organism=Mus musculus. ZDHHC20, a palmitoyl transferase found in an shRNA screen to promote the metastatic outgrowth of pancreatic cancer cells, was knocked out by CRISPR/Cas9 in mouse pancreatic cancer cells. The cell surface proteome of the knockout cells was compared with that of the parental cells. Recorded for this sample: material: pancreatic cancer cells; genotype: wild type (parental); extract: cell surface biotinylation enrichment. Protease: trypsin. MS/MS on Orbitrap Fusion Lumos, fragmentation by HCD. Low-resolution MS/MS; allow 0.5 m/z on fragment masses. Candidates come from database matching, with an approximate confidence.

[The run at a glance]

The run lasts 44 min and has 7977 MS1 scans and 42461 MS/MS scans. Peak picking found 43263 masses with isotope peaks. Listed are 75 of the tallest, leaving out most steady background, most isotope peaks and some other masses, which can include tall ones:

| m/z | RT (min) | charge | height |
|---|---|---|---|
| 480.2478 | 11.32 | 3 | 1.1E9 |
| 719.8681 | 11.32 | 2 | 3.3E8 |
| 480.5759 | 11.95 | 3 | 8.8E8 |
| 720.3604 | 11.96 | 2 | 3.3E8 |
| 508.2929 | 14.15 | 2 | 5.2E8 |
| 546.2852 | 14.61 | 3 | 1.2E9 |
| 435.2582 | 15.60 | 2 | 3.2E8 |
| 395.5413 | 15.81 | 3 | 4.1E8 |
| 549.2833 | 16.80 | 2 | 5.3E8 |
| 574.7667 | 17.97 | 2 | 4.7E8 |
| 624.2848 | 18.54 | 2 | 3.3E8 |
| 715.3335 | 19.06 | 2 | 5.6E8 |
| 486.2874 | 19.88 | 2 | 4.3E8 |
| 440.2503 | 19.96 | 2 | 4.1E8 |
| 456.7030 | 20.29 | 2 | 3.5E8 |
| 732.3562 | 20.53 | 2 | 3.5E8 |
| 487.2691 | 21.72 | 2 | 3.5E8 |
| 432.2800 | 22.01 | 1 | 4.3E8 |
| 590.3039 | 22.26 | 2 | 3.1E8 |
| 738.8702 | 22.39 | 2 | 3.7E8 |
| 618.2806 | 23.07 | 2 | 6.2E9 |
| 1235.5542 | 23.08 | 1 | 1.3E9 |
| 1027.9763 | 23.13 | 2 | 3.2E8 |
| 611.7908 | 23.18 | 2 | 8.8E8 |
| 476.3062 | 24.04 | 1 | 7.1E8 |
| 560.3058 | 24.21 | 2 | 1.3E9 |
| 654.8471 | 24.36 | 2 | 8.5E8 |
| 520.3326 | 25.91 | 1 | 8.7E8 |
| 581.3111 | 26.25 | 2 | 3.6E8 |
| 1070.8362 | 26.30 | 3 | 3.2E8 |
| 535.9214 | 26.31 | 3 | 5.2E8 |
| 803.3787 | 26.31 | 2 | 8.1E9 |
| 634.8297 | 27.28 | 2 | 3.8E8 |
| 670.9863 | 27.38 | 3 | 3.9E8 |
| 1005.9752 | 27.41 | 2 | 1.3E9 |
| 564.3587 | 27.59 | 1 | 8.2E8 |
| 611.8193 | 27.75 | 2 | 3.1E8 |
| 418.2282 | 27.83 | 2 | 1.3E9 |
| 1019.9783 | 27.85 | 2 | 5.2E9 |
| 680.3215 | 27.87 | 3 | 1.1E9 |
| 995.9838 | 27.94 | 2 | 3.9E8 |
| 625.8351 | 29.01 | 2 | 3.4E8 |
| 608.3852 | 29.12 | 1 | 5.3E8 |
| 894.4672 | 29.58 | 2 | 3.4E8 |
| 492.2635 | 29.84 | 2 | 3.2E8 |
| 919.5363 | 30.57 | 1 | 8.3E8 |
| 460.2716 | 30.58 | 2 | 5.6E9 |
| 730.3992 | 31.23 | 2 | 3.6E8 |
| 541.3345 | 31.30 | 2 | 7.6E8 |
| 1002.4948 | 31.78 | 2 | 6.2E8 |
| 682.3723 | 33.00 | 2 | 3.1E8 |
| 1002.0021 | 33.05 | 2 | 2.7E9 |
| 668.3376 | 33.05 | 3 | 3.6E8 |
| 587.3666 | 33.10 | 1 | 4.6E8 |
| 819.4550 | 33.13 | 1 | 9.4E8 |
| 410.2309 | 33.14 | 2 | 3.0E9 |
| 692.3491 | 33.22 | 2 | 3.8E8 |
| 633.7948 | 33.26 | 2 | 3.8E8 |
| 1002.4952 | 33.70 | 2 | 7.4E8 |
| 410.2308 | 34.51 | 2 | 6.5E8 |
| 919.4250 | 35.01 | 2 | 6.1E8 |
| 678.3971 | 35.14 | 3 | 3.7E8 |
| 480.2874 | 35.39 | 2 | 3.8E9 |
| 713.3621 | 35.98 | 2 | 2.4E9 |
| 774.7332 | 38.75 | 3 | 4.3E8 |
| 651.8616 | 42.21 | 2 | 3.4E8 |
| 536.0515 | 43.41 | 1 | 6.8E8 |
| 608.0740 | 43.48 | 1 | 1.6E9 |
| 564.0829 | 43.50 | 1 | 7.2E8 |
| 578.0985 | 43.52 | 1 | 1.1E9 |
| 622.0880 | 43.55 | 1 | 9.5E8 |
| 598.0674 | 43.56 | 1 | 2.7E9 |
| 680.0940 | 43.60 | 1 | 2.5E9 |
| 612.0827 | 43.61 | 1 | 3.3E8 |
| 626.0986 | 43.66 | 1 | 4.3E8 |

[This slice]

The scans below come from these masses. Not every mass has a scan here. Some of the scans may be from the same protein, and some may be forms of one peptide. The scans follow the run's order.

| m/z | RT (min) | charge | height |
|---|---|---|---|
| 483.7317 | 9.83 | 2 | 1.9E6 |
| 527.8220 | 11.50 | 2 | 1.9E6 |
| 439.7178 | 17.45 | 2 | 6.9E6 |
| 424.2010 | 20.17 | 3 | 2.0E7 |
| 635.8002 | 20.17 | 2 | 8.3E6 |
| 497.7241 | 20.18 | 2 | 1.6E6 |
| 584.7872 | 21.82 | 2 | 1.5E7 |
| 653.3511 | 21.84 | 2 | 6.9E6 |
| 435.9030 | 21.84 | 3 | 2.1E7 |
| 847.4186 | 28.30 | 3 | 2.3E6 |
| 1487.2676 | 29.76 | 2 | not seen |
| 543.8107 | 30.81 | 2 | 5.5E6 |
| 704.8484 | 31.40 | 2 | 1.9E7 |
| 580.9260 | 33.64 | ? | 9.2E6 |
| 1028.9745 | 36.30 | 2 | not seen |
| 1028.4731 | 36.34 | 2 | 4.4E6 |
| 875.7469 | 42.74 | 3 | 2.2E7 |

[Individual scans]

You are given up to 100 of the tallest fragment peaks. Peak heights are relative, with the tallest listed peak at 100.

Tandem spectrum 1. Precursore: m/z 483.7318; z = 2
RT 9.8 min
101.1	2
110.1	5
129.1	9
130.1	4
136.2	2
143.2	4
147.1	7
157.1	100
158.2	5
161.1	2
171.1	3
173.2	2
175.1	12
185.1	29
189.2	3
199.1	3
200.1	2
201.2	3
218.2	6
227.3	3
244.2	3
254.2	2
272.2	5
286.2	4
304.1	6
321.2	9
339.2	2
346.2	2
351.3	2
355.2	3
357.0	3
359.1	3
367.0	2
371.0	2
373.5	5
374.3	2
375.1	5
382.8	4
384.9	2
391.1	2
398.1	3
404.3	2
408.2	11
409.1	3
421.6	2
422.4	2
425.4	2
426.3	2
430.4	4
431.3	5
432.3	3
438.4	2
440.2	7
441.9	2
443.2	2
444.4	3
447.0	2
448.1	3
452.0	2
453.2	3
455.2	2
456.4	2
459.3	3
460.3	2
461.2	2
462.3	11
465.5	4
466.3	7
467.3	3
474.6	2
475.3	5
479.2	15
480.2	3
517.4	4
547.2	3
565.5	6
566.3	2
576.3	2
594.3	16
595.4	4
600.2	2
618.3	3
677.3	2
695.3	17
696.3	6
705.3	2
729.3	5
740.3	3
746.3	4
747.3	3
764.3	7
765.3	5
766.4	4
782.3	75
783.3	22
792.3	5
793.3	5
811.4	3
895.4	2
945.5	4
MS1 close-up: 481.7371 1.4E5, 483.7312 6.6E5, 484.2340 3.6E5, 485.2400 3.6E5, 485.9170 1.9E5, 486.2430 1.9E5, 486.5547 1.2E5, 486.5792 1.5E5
Peptide call: ALSTDASCAK, probability 0.99
Source protein: Ephrin type-A receptor 4 (Epha4, Q03137)
Identified fragments: 129.1 [y1-H2O], 147.1 [y1], 157.1 [a2], 185.1 [b2], 218.2 [y2], 244.2 [a3], 254.2 [b3-H2O], 272.2 [b3], 304.1 [y3-NH3], 321.2 [y3], 355.2 [b4-H2O], 408.2 [y4], 409.1 [y4+i], 461.2 [y5-H2O], 479.2 [y5], 480.2 [y5+i], 576.3 [y6-H2O], 594.3 [y6], 595.4 [y6+i], 677.3 [y7-H2O], 695.3 [y7], 696.3 [y7+i], 764.3 [y8-H2O], 782.3 [y8], 783.3 [y8+i], 895.4 [y9]

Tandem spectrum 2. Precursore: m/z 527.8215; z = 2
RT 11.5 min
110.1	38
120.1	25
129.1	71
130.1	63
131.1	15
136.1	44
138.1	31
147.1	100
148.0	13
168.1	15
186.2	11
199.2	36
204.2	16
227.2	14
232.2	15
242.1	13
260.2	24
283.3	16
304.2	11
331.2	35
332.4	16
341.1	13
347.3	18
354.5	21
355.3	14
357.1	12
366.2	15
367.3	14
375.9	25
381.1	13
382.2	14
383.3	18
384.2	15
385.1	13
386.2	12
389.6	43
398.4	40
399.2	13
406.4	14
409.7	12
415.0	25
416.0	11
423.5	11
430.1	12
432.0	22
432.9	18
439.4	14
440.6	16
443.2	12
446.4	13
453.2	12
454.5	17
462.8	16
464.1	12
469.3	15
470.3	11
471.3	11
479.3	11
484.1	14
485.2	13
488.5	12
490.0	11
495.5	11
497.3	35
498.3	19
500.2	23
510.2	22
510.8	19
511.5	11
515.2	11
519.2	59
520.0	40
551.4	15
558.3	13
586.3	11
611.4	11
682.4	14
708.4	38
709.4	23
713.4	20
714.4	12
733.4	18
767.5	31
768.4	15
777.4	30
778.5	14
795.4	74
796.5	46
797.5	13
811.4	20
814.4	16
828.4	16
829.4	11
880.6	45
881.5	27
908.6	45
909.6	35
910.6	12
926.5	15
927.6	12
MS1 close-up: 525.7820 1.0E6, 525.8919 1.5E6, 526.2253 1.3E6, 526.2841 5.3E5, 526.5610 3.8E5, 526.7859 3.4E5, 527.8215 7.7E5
Peptide call: LIRNPNSLK, probability 0.99
Source protein: Ephrin type-A receptor 4 (Epha4, Q03137)
Identified fragments: 129.1 [y1-H2O], 147.1 [y1], 199.2 [a2], 227.2 [b2], 260.2 [y2], 347.3 [y3], 366.2 [b3-NH3], 383.3 [b3], 398.4 [b7(2+)], 479.3 [b4-H2O], 497.3 [b4], 519.2 [precursor-H2O(2+)], 558.3 [y5], 708.4 [b6], 777.4 [b7-H2O], 795.4 [b7], 796.5 [b7+i], 811.4 [y7-NH3], 828.4 [y7], 829.4 [y7+i], 908.6 [b8]

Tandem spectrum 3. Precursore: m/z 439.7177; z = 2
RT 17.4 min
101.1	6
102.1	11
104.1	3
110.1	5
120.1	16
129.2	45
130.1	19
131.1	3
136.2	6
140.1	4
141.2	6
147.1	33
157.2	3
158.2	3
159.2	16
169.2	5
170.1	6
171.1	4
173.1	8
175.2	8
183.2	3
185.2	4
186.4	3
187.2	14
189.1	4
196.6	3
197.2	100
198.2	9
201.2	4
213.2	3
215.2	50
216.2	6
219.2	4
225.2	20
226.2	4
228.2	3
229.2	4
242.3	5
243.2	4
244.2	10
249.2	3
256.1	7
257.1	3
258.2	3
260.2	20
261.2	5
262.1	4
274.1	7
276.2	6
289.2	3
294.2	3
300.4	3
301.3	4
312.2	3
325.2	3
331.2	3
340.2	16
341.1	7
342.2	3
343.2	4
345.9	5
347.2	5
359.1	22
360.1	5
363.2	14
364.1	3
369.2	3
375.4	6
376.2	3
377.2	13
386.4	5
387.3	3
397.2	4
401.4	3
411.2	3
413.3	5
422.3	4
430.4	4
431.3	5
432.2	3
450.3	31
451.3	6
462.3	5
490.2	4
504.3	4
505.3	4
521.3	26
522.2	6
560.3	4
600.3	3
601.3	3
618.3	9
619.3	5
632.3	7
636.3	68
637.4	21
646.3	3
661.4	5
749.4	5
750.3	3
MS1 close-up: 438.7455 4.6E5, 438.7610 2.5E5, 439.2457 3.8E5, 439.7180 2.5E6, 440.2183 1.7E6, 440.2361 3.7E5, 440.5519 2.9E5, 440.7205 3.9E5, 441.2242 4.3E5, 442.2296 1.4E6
Peptide call: EIDASCIK, probability 0.85 or ELDASCIK, probability 0.10
These differ only by I and L, which have the same mass.
Source protein: Ephrin type-A receptor 4 (Epha4, Q03137) (or a close relative)
Identified fragments, assuming the first: 102.1 [a1], 129.2 [y1-H2O], 147.1 [y1], 215.2 [a2], 225.2 [b2-H2O], 260.2 [y2], 340.2 [b3-H2O], 363.2 [y3], 364.1 [y3+i], 411.2 [b4-H2O], 450.3 [y4], 451.3 [y4+i], 504.3 [y5-NH3], 521.3 [y5], 522.2 [y5+i], 618.3 [y6-H2O], 636.3 [y6], 637.4 [y6+i], 749.4 [y7], 750.3 [y7+i]

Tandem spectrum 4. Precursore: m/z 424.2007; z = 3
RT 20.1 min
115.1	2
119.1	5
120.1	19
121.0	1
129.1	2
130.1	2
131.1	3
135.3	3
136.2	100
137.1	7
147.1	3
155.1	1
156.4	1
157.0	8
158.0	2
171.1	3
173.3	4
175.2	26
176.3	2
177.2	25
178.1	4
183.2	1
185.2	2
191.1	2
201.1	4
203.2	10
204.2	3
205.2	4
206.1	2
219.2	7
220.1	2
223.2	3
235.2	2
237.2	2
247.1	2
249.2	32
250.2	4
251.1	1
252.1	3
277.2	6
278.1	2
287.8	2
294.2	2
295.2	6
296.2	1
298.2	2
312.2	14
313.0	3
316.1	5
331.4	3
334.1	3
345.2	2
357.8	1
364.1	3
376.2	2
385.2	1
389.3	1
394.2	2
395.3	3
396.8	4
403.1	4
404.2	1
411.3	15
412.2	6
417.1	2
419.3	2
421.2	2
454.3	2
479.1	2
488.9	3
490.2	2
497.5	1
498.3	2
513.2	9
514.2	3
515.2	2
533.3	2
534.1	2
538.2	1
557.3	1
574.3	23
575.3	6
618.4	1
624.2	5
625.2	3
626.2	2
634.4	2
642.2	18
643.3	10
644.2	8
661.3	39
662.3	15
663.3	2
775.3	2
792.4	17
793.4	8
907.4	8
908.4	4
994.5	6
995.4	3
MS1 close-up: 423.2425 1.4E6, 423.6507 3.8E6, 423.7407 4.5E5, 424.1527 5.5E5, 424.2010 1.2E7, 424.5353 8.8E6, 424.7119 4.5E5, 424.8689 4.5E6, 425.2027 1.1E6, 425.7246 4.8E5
Peptide call: YLSDMSYVHR, probability 0.99
Source protein: Ephrin type-A receptor 4 (Epha4, Q03137)
Identified fragments: 136.2 [Y immonium], 157.0 [y1-H2O or y2(2+)], 175.2 [y1], 249.2 [a2], 277.2 [b2], 295.2 [y2-NH3], 312.2 [y2], 331.4 [y5(2+)], 396.8 [y6(2+)], 411.3 [y3], 412.2 [y3+i], 454.3 [y7(2+)], 574.3 [y4], 575.3 [y4+i], 661.3 [y5], 662.3 [y5+i], 792.4 [y6], 793.4 [y6+i], 907.4 [y7], 908.4 [y7+i], 994.5 [y8], 995.4 [y8+i]

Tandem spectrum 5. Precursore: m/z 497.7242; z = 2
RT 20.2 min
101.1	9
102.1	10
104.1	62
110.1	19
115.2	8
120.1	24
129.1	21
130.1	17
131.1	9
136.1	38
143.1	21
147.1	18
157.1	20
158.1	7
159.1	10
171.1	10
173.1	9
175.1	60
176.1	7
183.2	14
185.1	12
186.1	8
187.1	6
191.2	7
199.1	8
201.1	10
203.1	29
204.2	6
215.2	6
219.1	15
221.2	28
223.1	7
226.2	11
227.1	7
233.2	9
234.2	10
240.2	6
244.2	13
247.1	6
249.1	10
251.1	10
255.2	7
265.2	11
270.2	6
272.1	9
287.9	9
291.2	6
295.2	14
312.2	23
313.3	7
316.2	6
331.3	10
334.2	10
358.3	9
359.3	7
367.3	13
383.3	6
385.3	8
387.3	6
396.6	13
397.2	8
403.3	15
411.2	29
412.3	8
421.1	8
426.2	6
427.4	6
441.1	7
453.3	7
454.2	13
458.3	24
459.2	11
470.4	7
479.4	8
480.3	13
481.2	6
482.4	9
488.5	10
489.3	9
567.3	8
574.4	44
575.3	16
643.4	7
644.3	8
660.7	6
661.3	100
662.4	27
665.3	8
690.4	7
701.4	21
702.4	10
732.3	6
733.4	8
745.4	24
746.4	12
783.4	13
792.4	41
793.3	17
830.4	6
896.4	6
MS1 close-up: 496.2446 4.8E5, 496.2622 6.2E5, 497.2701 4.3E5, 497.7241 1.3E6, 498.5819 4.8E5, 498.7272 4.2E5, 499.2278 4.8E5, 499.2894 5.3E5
Compared with scan 4, this peptide measures about 276.15 Da lighter. The two peak together, so the shorter may have broken off the longer in the ion source. Shared peaks include that scan's y1, y2, y3, y4, y5, y5(2+), y6 and y7(2+).
Peptide call: SDMSYVHR, probability 0.99
Source protein: Ephrin type-A receptor 4 (Epha4, Q03137)
Identified fragments: 104.1 [M immonium], 110.1 [H immonium], 136.1 [Y immonium], 157.1 [y1-H2O], 175.1 [y1], 185.1 [b2-H2O], 203.1 [b2], 295.2 [y2-NH3], 312.2 [y2], 316.2 [b3-H2O], 331.3 [y5(2+)], 334.2 [b3], 411.2 [y3], 412.3 [y3+i], 421.1 [b4], 454.2 [y7(2+)], 574.4 [y4], 575.3 [y4+i], 643.4 [y5-H2O], 644.3 [y5-NH3], 661.3 [y5], 662.4 [y5+i], 665.3 [b6-H2O], 792.4 [y6], 793.3 [y6+i]

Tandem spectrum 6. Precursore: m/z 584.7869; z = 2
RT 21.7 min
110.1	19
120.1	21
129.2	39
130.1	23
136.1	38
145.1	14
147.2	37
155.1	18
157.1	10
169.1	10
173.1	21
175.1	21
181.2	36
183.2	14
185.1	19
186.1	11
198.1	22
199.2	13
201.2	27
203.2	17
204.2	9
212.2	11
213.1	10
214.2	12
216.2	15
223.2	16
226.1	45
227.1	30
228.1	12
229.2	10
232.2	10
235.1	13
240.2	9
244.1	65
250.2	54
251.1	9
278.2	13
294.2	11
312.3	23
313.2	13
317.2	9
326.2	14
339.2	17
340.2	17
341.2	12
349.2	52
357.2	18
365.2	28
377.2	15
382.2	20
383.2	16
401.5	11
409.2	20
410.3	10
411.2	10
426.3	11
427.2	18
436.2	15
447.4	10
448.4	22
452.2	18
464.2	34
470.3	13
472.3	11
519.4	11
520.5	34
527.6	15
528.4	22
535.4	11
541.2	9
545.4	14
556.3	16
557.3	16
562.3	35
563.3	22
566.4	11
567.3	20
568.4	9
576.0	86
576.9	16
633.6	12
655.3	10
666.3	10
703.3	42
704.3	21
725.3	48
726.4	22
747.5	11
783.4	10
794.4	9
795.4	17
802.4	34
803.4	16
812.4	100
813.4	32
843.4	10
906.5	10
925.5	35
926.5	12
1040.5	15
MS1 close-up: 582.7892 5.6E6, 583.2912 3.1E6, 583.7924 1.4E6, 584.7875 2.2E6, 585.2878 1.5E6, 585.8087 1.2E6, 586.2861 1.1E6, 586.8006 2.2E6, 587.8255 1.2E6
Peptide call: QDISYNVVCK, probability 0.99
Source protein: Ephrin type-A receptor 4 (Epha4, Q03137)
Identified fragments: 129.2 [y1-H2O], 136.1 [Y immonium], 147.2 [y1], 216.2 [a2], 226.1 [b2-H2O], 232.2 [y2-H2O], 244.1 [b2], 250.2 [y2], 339.2 [b3-H2O], 349.2 [y3], 357.2 [b3], 426.3 [b4-H2O], 427.2 [b4-NH3], 448.4 [y4], 562.3 [y5], 576.0 [precursor-H2O(2+)], 703.3 [b6-H2O], 725.3 [y6], 726.4 [y6+i], 794.4 [y7-H2O], 795.4 [y7-NH3], 802.4 [b7-H2O], 812.4 [y7], 813.4 [y7+i], 925.5 [y8], 926.5 [y8+i], 1040.5 [y9]

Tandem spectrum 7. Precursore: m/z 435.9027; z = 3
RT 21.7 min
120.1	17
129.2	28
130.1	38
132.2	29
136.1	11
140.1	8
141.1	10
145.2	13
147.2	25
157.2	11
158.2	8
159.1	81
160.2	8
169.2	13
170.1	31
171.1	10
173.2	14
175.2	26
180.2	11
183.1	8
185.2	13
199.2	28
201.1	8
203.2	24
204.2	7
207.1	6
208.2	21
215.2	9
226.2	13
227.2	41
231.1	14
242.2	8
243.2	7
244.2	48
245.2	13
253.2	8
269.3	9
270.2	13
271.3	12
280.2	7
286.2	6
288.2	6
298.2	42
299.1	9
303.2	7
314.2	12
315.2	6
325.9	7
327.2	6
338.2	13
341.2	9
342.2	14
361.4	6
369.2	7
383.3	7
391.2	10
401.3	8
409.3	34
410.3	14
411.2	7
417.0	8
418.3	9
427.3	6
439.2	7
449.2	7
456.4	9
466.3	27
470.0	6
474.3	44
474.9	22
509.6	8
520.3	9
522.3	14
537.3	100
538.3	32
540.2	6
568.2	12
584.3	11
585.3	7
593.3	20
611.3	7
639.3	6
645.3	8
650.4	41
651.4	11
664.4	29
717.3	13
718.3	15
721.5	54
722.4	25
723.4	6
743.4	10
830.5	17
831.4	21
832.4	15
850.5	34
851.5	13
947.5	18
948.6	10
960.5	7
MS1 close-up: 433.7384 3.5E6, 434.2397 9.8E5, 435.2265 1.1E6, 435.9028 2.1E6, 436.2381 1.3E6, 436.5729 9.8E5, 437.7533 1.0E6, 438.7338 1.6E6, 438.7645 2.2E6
Peptide call: WTAPEAIAYRK, probability 0.99
Source protein: Ephrin type-A receptor 4 (Epha4, Q03137) (or a close relative)
Identified fragments: 129.2 [y1-H2O], 130.1 [y1-NH3], 136.1 [Y immonium], 147.2 [y1], 159.1 [W immonium], 270.2 [b2-H2O], 286.2 [y2-NH3], 288.2 [b2], 303.2 [y2], 325.9 [y5(2+)], 341.2 [b3-H2O], 361.4 [y6(2+)], 466.3 [y3], 474.3 [y8(2+)], 520.3 [y4-NH3], 537.3 [y4], 538.3 [y4+i], 650.4 [y5], 651.4 [y5+i], 721.5 [y6], 722.4 [y6+i], 850.5 [y7], 851.5 [y7+i], 947.5 [y8], 948.6 [y8+i]

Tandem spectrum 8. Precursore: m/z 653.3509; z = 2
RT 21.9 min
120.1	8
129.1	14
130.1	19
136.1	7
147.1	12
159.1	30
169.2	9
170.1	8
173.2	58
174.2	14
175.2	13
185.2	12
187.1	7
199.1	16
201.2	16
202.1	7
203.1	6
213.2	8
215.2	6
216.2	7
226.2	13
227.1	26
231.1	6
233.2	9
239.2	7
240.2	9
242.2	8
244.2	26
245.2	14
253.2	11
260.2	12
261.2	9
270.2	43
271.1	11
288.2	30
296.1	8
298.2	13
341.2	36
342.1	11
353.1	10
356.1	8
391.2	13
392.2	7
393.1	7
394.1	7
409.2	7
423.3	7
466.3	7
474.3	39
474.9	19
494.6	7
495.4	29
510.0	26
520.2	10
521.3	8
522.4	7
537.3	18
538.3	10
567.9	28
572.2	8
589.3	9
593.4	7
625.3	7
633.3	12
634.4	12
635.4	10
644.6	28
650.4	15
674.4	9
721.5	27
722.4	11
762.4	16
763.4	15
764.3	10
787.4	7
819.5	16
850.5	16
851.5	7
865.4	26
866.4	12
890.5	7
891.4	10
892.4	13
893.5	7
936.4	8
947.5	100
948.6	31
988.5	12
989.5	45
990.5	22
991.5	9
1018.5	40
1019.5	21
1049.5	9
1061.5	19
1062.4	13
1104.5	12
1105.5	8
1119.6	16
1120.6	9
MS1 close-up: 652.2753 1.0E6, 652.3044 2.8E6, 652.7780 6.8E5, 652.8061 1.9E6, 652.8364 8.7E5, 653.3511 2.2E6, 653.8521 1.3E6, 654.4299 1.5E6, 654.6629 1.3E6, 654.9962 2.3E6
Same neutral mass as scan 7, in a different charge state and at about the same time. Recurring here: scan 7's y1, y3, y4, y5, y6, y7, y8 and y8(2+).
Peptide call: WTAPEAIAYRK, probability 0.99
Source protein: Ephrin type-A receptor 4 (Epha4, Q03137) (or a close relative)
Identified fragments: 129.1 [y1-H2O], 130.1 [y1-NH3], 136.1 [Y immonium], 147.1 [y1], 260.2 [a2], 270.2 [b2-H2O], 288.2 [b2], 341.2 [b3-H2O], 466.3 [y3], 474.3 [y8(2+)], 510.0 [y9(2+)], 537.3 [y4], 644.6 [precursor-H2O(2+)], 650.4 [y5], 721.5 [y6], 722.4 [y6+i], 850.5 [y7], 851.5 [y7+i], 947.5 [y8], 948.6 [y8+i], 1018.5 [y9], 1019.5 [y9+i], 1119.6 [y10], 1120.6 [y10+i]

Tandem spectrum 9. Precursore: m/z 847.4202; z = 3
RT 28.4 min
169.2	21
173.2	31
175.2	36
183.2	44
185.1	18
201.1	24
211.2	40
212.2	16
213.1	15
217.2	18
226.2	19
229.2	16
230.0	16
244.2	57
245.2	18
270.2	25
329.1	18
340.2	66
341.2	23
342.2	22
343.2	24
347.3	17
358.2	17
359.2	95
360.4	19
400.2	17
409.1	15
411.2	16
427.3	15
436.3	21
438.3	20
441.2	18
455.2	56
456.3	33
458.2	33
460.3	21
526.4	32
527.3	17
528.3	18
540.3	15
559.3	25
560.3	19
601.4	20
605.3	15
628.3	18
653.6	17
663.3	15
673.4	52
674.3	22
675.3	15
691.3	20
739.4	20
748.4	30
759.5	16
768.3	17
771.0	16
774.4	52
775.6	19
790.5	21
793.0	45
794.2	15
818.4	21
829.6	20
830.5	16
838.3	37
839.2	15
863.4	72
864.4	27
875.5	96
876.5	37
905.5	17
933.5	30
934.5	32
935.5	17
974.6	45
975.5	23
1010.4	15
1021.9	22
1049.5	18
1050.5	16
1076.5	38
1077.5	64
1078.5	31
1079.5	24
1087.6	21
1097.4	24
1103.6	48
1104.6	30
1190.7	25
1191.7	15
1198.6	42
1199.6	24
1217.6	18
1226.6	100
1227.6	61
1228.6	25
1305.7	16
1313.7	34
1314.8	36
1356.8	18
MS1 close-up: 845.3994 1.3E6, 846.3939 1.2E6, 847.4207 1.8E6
Peptide call: ARTAAGYGDFSEPLEVTTNTVPSR as its M+1 isotope, probability 0.99
Source protein: Ephrin type-A receptor 4 (Epha4, Q03137)
Identified fragments: 175.2 [y1], 211.2 [b2-NH3], 329.1 [b3], 359.2 [y3], 360.4 [y3+i], 400.2 [b4], 438.3 [y8(2+)], 441.2 [y4-NH3], 458.2 [y4], 528.3 [b6], 559.3 [y5], 673.4 [y6], 691.3 [b7], 748.4 [b8], 774.4 [y7], 775.6 [y7+i], 863.4 [b9], 864.4 [b9+i], 875.5 [y8], 876.5 [y8+i], 974.6 [y9], 975.5 [y9+i], 1010.4 [b10], 1097.4 [b11], 1103.6 [y10], 1104.6 [y10+i], 1226.6 [b12], 1227.6 [b12+i], 1313.7 [y12]

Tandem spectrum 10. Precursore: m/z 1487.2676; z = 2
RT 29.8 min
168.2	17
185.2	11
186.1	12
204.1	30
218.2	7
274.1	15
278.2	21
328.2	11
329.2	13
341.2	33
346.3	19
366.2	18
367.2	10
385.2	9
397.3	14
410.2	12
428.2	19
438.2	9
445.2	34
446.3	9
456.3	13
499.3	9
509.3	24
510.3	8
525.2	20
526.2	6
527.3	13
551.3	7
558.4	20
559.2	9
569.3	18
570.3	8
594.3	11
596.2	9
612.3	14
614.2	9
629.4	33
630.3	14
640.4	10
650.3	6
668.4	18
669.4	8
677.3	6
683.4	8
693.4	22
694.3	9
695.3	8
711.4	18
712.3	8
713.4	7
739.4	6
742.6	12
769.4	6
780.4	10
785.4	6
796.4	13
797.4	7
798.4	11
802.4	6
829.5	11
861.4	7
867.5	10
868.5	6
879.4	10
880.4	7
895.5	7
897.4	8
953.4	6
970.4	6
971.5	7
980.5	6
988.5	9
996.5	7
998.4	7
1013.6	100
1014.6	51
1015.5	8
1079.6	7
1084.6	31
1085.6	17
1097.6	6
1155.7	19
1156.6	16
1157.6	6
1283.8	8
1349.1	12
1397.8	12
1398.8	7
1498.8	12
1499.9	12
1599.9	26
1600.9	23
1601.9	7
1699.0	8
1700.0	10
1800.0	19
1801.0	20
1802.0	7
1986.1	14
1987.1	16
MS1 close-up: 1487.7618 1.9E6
Peptide call: YNPSPDQSVSVTVTTNQAAPSSIALVQAK, probability 0.99
Source protein: Ephrin type-A receptor 4 (Epha4, Q03137)
Identified fragments: 218.2 [y2], 278.2 [b2], 328.2 [y3-H2O], 329.2 [y3-NH3], 346.3 [y3], 428.2 [y4-NH3], 445.2 [y4], 446.3 [y4+i], 558.4 [y5], 559.2 [b5], 629.4 [y6], 630.3 [y6+i], 742.6 [y7], 785.4 [b7-NH3], 802.4 [b7], 829.5 [y8], 861.4 [a8], 970.4 [b9-H2O], 971.5 [b9-NH3], 988.5 [b9], 996.5 [y10-NH3], 1013.6 [y10], 1014.6 [y10+i], 1084.6 [y11], 1085.6 [y11+i], 1155.7 [y12], 1156.6 [y12+i], 1283.8 [y13], 1397.8 [y14], 1398.8 [y14+i], 1498.8 [y15], 1499.9 [y15+i], 1599.9 [y16], 1600.9 [y16+i], 1699.0 [y17], 1800.0 [y18], 1801.0 [y18+i], 1986.1 [y20], 1987.1 [y20+i]

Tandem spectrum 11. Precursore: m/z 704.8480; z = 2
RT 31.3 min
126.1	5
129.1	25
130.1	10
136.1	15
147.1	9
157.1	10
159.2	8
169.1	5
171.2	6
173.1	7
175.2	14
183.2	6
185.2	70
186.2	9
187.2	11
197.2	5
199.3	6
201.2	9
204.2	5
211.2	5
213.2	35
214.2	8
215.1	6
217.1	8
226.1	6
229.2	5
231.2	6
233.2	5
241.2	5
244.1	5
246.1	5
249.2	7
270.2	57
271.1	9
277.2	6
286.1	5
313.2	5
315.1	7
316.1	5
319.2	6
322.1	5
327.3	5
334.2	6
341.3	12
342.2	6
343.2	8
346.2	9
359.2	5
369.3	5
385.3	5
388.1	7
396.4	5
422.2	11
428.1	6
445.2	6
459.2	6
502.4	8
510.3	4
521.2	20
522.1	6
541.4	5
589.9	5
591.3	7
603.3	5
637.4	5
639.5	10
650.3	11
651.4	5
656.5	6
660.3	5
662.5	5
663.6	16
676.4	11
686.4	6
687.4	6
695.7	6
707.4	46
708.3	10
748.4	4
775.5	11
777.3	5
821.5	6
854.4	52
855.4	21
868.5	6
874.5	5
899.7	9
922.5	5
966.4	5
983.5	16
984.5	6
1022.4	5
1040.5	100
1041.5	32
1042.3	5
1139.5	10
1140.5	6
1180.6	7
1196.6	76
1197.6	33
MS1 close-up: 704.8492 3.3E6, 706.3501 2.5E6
Peptide call: VIGVGEFGEVCSGR, probability 0.99
Source protein: Ephrin type-A receptor 4 (Epha4, Q03137)
Identified fragments: 157.1 [y1-H2O], 175.2 [y1], 185.2 [a2], 213.2 [b2], 270.2 [b3], 319.2 [y3], 341.3 [a4], 369.3 [b4], 422.2 [y4], 521.2 [y5], 522.1 [y5+i], 650.3 [y6], 651.4 [y6+i], 707.4 [y7], 708.3 [y7+i], 854.4 [y8], 855.4 [y8+i], 966.4 [y9-NH3], 983.5 [y9], 984.5 [y9+i], 1022.4 [y10-H2O], 1040.5 [y10], 1041.5 [y10+i], 1139.5 [y11], 1140.5 [y11+i], 1196.6 [y12], 1197.6 [y12+i]

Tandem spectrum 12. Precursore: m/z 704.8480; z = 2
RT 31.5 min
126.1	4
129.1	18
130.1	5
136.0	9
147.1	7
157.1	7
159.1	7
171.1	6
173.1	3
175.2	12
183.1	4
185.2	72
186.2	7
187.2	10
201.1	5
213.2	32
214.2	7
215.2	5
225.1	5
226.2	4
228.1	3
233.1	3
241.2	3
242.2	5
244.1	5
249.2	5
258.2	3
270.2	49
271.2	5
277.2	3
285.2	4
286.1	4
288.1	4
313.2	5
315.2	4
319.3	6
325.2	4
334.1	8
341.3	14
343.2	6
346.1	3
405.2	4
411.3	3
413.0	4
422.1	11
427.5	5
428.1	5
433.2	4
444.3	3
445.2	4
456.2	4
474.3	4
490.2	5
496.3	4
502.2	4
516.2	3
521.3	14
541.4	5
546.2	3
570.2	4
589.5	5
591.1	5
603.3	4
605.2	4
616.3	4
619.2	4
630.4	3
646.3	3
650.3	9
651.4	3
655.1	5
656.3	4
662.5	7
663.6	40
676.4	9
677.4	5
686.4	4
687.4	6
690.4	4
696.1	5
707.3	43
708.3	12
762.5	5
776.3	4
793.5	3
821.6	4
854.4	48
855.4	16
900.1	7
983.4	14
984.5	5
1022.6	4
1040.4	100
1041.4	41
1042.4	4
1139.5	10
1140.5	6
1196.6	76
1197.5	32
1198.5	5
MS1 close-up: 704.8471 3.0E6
Same precursor as scan 11 and at about the same time. The peaks in common include that scan's y5, y6, y7, y8, y9, y10, y11 and y12.
Peptide call: VIGVGEFGEVCSGR, probability 0.99
Source protein: Ephrin type-A receptor 4 (Epha4, Q03137)
Identified fragments: 157.1 [y1-H2O], 175.2 [y1], 185.2 [a2], 213.2 [b2], 242.2 [a3], 270.2 [b3], 319.3 [y3], 341.3 [a4], 405.2 [y4-NH3], 422.1 [y4], 521.3 [y5], 650.3 [y6], 651.4 [y6+i], 707.3 [y7], 708.3 [y7+i], 854.4 [y8], 855.4 [y8+i], 983.4 [y9], 984.5 [y9+i], 1040.4 [y10], 1041.4 [y10+i], 1139.5 [y11], 1140.5 [y11+i], 1196.6 [y12], 1197.5 [y12+i]

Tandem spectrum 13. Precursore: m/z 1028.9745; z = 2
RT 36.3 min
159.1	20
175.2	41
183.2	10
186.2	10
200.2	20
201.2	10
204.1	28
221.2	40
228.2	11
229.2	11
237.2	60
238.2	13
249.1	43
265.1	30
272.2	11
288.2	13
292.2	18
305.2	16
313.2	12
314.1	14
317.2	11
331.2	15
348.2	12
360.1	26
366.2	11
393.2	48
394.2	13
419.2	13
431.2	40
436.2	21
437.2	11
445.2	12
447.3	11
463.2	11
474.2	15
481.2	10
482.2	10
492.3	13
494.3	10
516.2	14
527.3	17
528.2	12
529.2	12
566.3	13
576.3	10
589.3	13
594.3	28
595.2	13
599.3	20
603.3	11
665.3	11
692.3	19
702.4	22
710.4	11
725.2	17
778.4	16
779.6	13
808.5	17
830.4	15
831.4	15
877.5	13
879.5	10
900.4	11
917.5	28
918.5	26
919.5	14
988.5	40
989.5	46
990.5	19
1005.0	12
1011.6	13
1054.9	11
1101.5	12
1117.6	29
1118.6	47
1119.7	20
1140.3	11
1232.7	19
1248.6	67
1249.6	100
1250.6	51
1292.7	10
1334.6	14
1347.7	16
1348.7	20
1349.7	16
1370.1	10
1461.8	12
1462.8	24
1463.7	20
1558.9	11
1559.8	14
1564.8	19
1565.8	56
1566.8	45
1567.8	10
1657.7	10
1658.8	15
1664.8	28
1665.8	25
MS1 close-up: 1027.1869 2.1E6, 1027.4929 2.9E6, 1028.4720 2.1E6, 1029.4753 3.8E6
Peptide call: TYQVCNVMEASQNNWLR as its M+1 isotope, probability 0.65 or TYQVCNVMEASQNN[Deamidated]WLR, probability 0.20 or TYQVCNVMEASQ[Deamidated]NNWLR, probability 0.10 or TYQVCN[Deamidated]VMEASQNNWLR, probability 0.05
A deamidated peptide is hard to tell from a heavier isotope of the unmodified one.
Source protein: Ephrin type-A receptor 4 (Epha4, Q03137)
Identified fragments, assuming the first: 159.1 [W immonium], 175.2 [y1], 237.2 [a2], 265.1 [b2], 288.2 [y2], 393.2 [b3], 394.2 [b3+i], 474.2 [b4-H2O or y3], 492.3 [b4], 595.2 [b5], 692.3 [b6-NH3], 702.4 [y5], 808.5 [b7], 830.4 [y6], 900.4 [y7-NH3], 917.5 [y7], 988.5 [y8], 1117.6 [y9], 1248.6 [y10], 1347.7 [y11], 1461.8 [y12], 1564.8 [y13]

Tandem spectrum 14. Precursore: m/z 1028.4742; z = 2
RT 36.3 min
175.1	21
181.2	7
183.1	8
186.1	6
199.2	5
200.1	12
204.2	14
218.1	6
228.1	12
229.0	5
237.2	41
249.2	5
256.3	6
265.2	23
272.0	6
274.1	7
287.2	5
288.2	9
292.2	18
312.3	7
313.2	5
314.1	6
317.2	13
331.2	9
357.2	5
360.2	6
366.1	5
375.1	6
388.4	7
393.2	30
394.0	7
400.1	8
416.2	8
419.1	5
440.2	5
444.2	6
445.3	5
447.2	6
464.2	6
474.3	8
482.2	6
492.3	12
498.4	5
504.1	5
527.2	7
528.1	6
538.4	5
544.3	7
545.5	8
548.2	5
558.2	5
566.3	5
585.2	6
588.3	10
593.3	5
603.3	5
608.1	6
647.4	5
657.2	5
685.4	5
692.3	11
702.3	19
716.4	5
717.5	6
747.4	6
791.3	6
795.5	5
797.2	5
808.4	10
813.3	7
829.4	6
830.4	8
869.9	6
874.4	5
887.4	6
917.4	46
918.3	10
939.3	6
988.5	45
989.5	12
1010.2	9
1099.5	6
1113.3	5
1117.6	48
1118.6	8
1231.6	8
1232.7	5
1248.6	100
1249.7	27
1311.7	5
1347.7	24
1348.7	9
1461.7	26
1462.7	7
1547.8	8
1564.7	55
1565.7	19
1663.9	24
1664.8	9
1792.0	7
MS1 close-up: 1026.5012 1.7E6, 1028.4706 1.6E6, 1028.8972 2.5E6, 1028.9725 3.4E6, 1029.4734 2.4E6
Peptide call: TYQVCNVMEASQNNWLR, probability 0.99
Source protein: Ephrin type-A receptor 4 (Epha4, Q03137)
Identified fragments: 175.1 [y1], 237.2 [a2], 265.2 [b2], 288.2 [y2], 375.1 [b3-H2O], 393.2 [b3], 464.2 [a4], 492.3 [b4], 588.3 [y4], 685.4 [y5-NH3], 692.3 [b6-NH3], 702.3 [y5], 791.3 [b7-NH3], 808.4 [b7], 830.4 [y6], 917.4 [y7], 918.3 [y7+i], 939.3 [b8], 988.5 [y8], 989.5 [y8+i], 1099.5 [y9-H2O], 1117.6 [y9], 1118.6 [y9+i], 1231.6 [y10-NH3], 1232.7 [y10-NH3+i], 1248.6 [y10], 1249.7 [y10+i], 1347.7 [y11], 1348.7 [y11+i], 1461.7 [y12], 1462.7 [y12+i], 1547.8 [y13-NH3], 1564.7 [y13], 1663.9 [y14], 1664.8 [y14+i], 1792.0 [y15]

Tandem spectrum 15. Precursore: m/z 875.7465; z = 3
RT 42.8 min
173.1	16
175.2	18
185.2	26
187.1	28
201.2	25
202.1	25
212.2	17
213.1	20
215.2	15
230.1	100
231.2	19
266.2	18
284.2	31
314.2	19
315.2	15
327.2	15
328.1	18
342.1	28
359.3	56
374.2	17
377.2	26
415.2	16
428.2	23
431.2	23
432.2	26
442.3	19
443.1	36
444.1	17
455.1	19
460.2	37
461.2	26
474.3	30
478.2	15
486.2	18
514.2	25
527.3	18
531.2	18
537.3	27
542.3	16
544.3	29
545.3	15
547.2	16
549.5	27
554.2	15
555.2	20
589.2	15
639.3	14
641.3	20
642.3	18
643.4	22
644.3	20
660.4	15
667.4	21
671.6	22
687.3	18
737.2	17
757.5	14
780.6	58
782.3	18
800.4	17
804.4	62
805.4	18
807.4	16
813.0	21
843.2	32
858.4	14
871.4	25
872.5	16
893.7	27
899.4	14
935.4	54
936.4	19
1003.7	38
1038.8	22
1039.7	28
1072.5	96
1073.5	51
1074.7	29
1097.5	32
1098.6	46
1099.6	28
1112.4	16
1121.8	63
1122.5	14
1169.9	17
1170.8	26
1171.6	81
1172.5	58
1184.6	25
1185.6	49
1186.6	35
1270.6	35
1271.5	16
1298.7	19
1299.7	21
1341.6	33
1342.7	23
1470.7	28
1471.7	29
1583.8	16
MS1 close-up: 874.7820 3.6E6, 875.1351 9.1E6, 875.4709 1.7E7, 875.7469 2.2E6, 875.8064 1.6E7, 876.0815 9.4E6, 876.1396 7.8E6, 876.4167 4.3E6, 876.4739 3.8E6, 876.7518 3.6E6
Peptide call: DNFTAAGYTTLEAVVHMSQDDLAR, probability 0.99
Source protein: Ephrin type-A receptor 4 (Epha4, Q03137)
Identified fragments: 175.2 [y1], 202.1 [a2], 230.1 [b2], 359.3 [y3], 377.2 [b3], 460.2 [b4-H2O], 474.3 [y4], 478.2 [b4], 531.2 [b5-H2O], 589.2 [y5], 671.6 [y12(2+)], 804.4 [y7], 805.4 [y7+i], 843.2 [y15(2+)], 893.7 [y16(2+)], 935.4 [y8], 936.4 [y8+i], 1003.7 [y18(2+)], 1072.5 [y9], 1073.5 [y9+i], 1171.6 [y10], 1172.5 [y10+i], 1270.6 [y11], 1271.5 [y11+i], 1341.6 [y12], 1342.7 [y12+i], 1470.7 [y13], 1471.7 [y13+i], 1583.8 [y14]

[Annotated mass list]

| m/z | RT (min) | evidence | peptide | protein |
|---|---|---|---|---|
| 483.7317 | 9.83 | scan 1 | ALSTDASCAK | Epha4 |
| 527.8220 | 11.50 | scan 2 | LIRNPNSLK | Epha4 |
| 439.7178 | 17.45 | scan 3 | EIDASCIK | Epha4 (or a close relative) |
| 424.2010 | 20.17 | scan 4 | YLSDMSYVHR | Epha4 |
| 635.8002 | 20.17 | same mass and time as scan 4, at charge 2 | YLSDMSYVHR | Epha4 |
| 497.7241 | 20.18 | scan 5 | SDMSYVHR | Epha4 |
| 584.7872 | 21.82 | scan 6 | QDISYNVVCK | Epha4 |
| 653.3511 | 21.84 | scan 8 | WTAPEAIAYRK | Epha4 (or a close relative) |
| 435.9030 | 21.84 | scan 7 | WTAPEAIAYRK | Epha4 (or a close relative) |
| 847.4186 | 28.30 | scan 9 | ARTAAGYGDFSEPLEVTTNTVPSR as its M+1 isotope | Epha4 |
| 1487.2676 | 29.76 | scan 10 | YNPSPDQSVSVTVTTNQAAPSSIALVQAK | Epha4 |
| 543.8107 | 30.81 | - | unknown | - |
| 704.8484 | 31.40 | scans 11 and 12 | VIGVGEFGEVCSGR | Epha4 |
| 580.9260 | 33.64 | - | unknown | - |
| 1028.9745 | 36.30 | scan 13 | TYQVCNVMEASQNNWLR as its M+1 isotope (uncertain) | Epha4 |
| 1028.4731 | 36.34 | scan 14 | TYQVCNVMEASQNNWLR | Epha4 |
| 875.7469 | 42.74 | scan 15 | DNFTAAGYTTLEAVVHMSQDDLAR | Epha4 |

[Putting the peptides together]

- Scans 1, 2, 3, 4, 5, 6, 7, 8, 9, 10, 11, 12, 13, 14 and 15: 12 peptides of Ephrin type-A receptor 4 (Epha4, Q03137). These scans cover residues 69-85, 283-292, 358-367, 422-450, 515-538, 615-622, 626-639, 736-745, 790-800, 881-889 and 930-953 of its 986 residues. 2 of the peptides could also come from a close relative.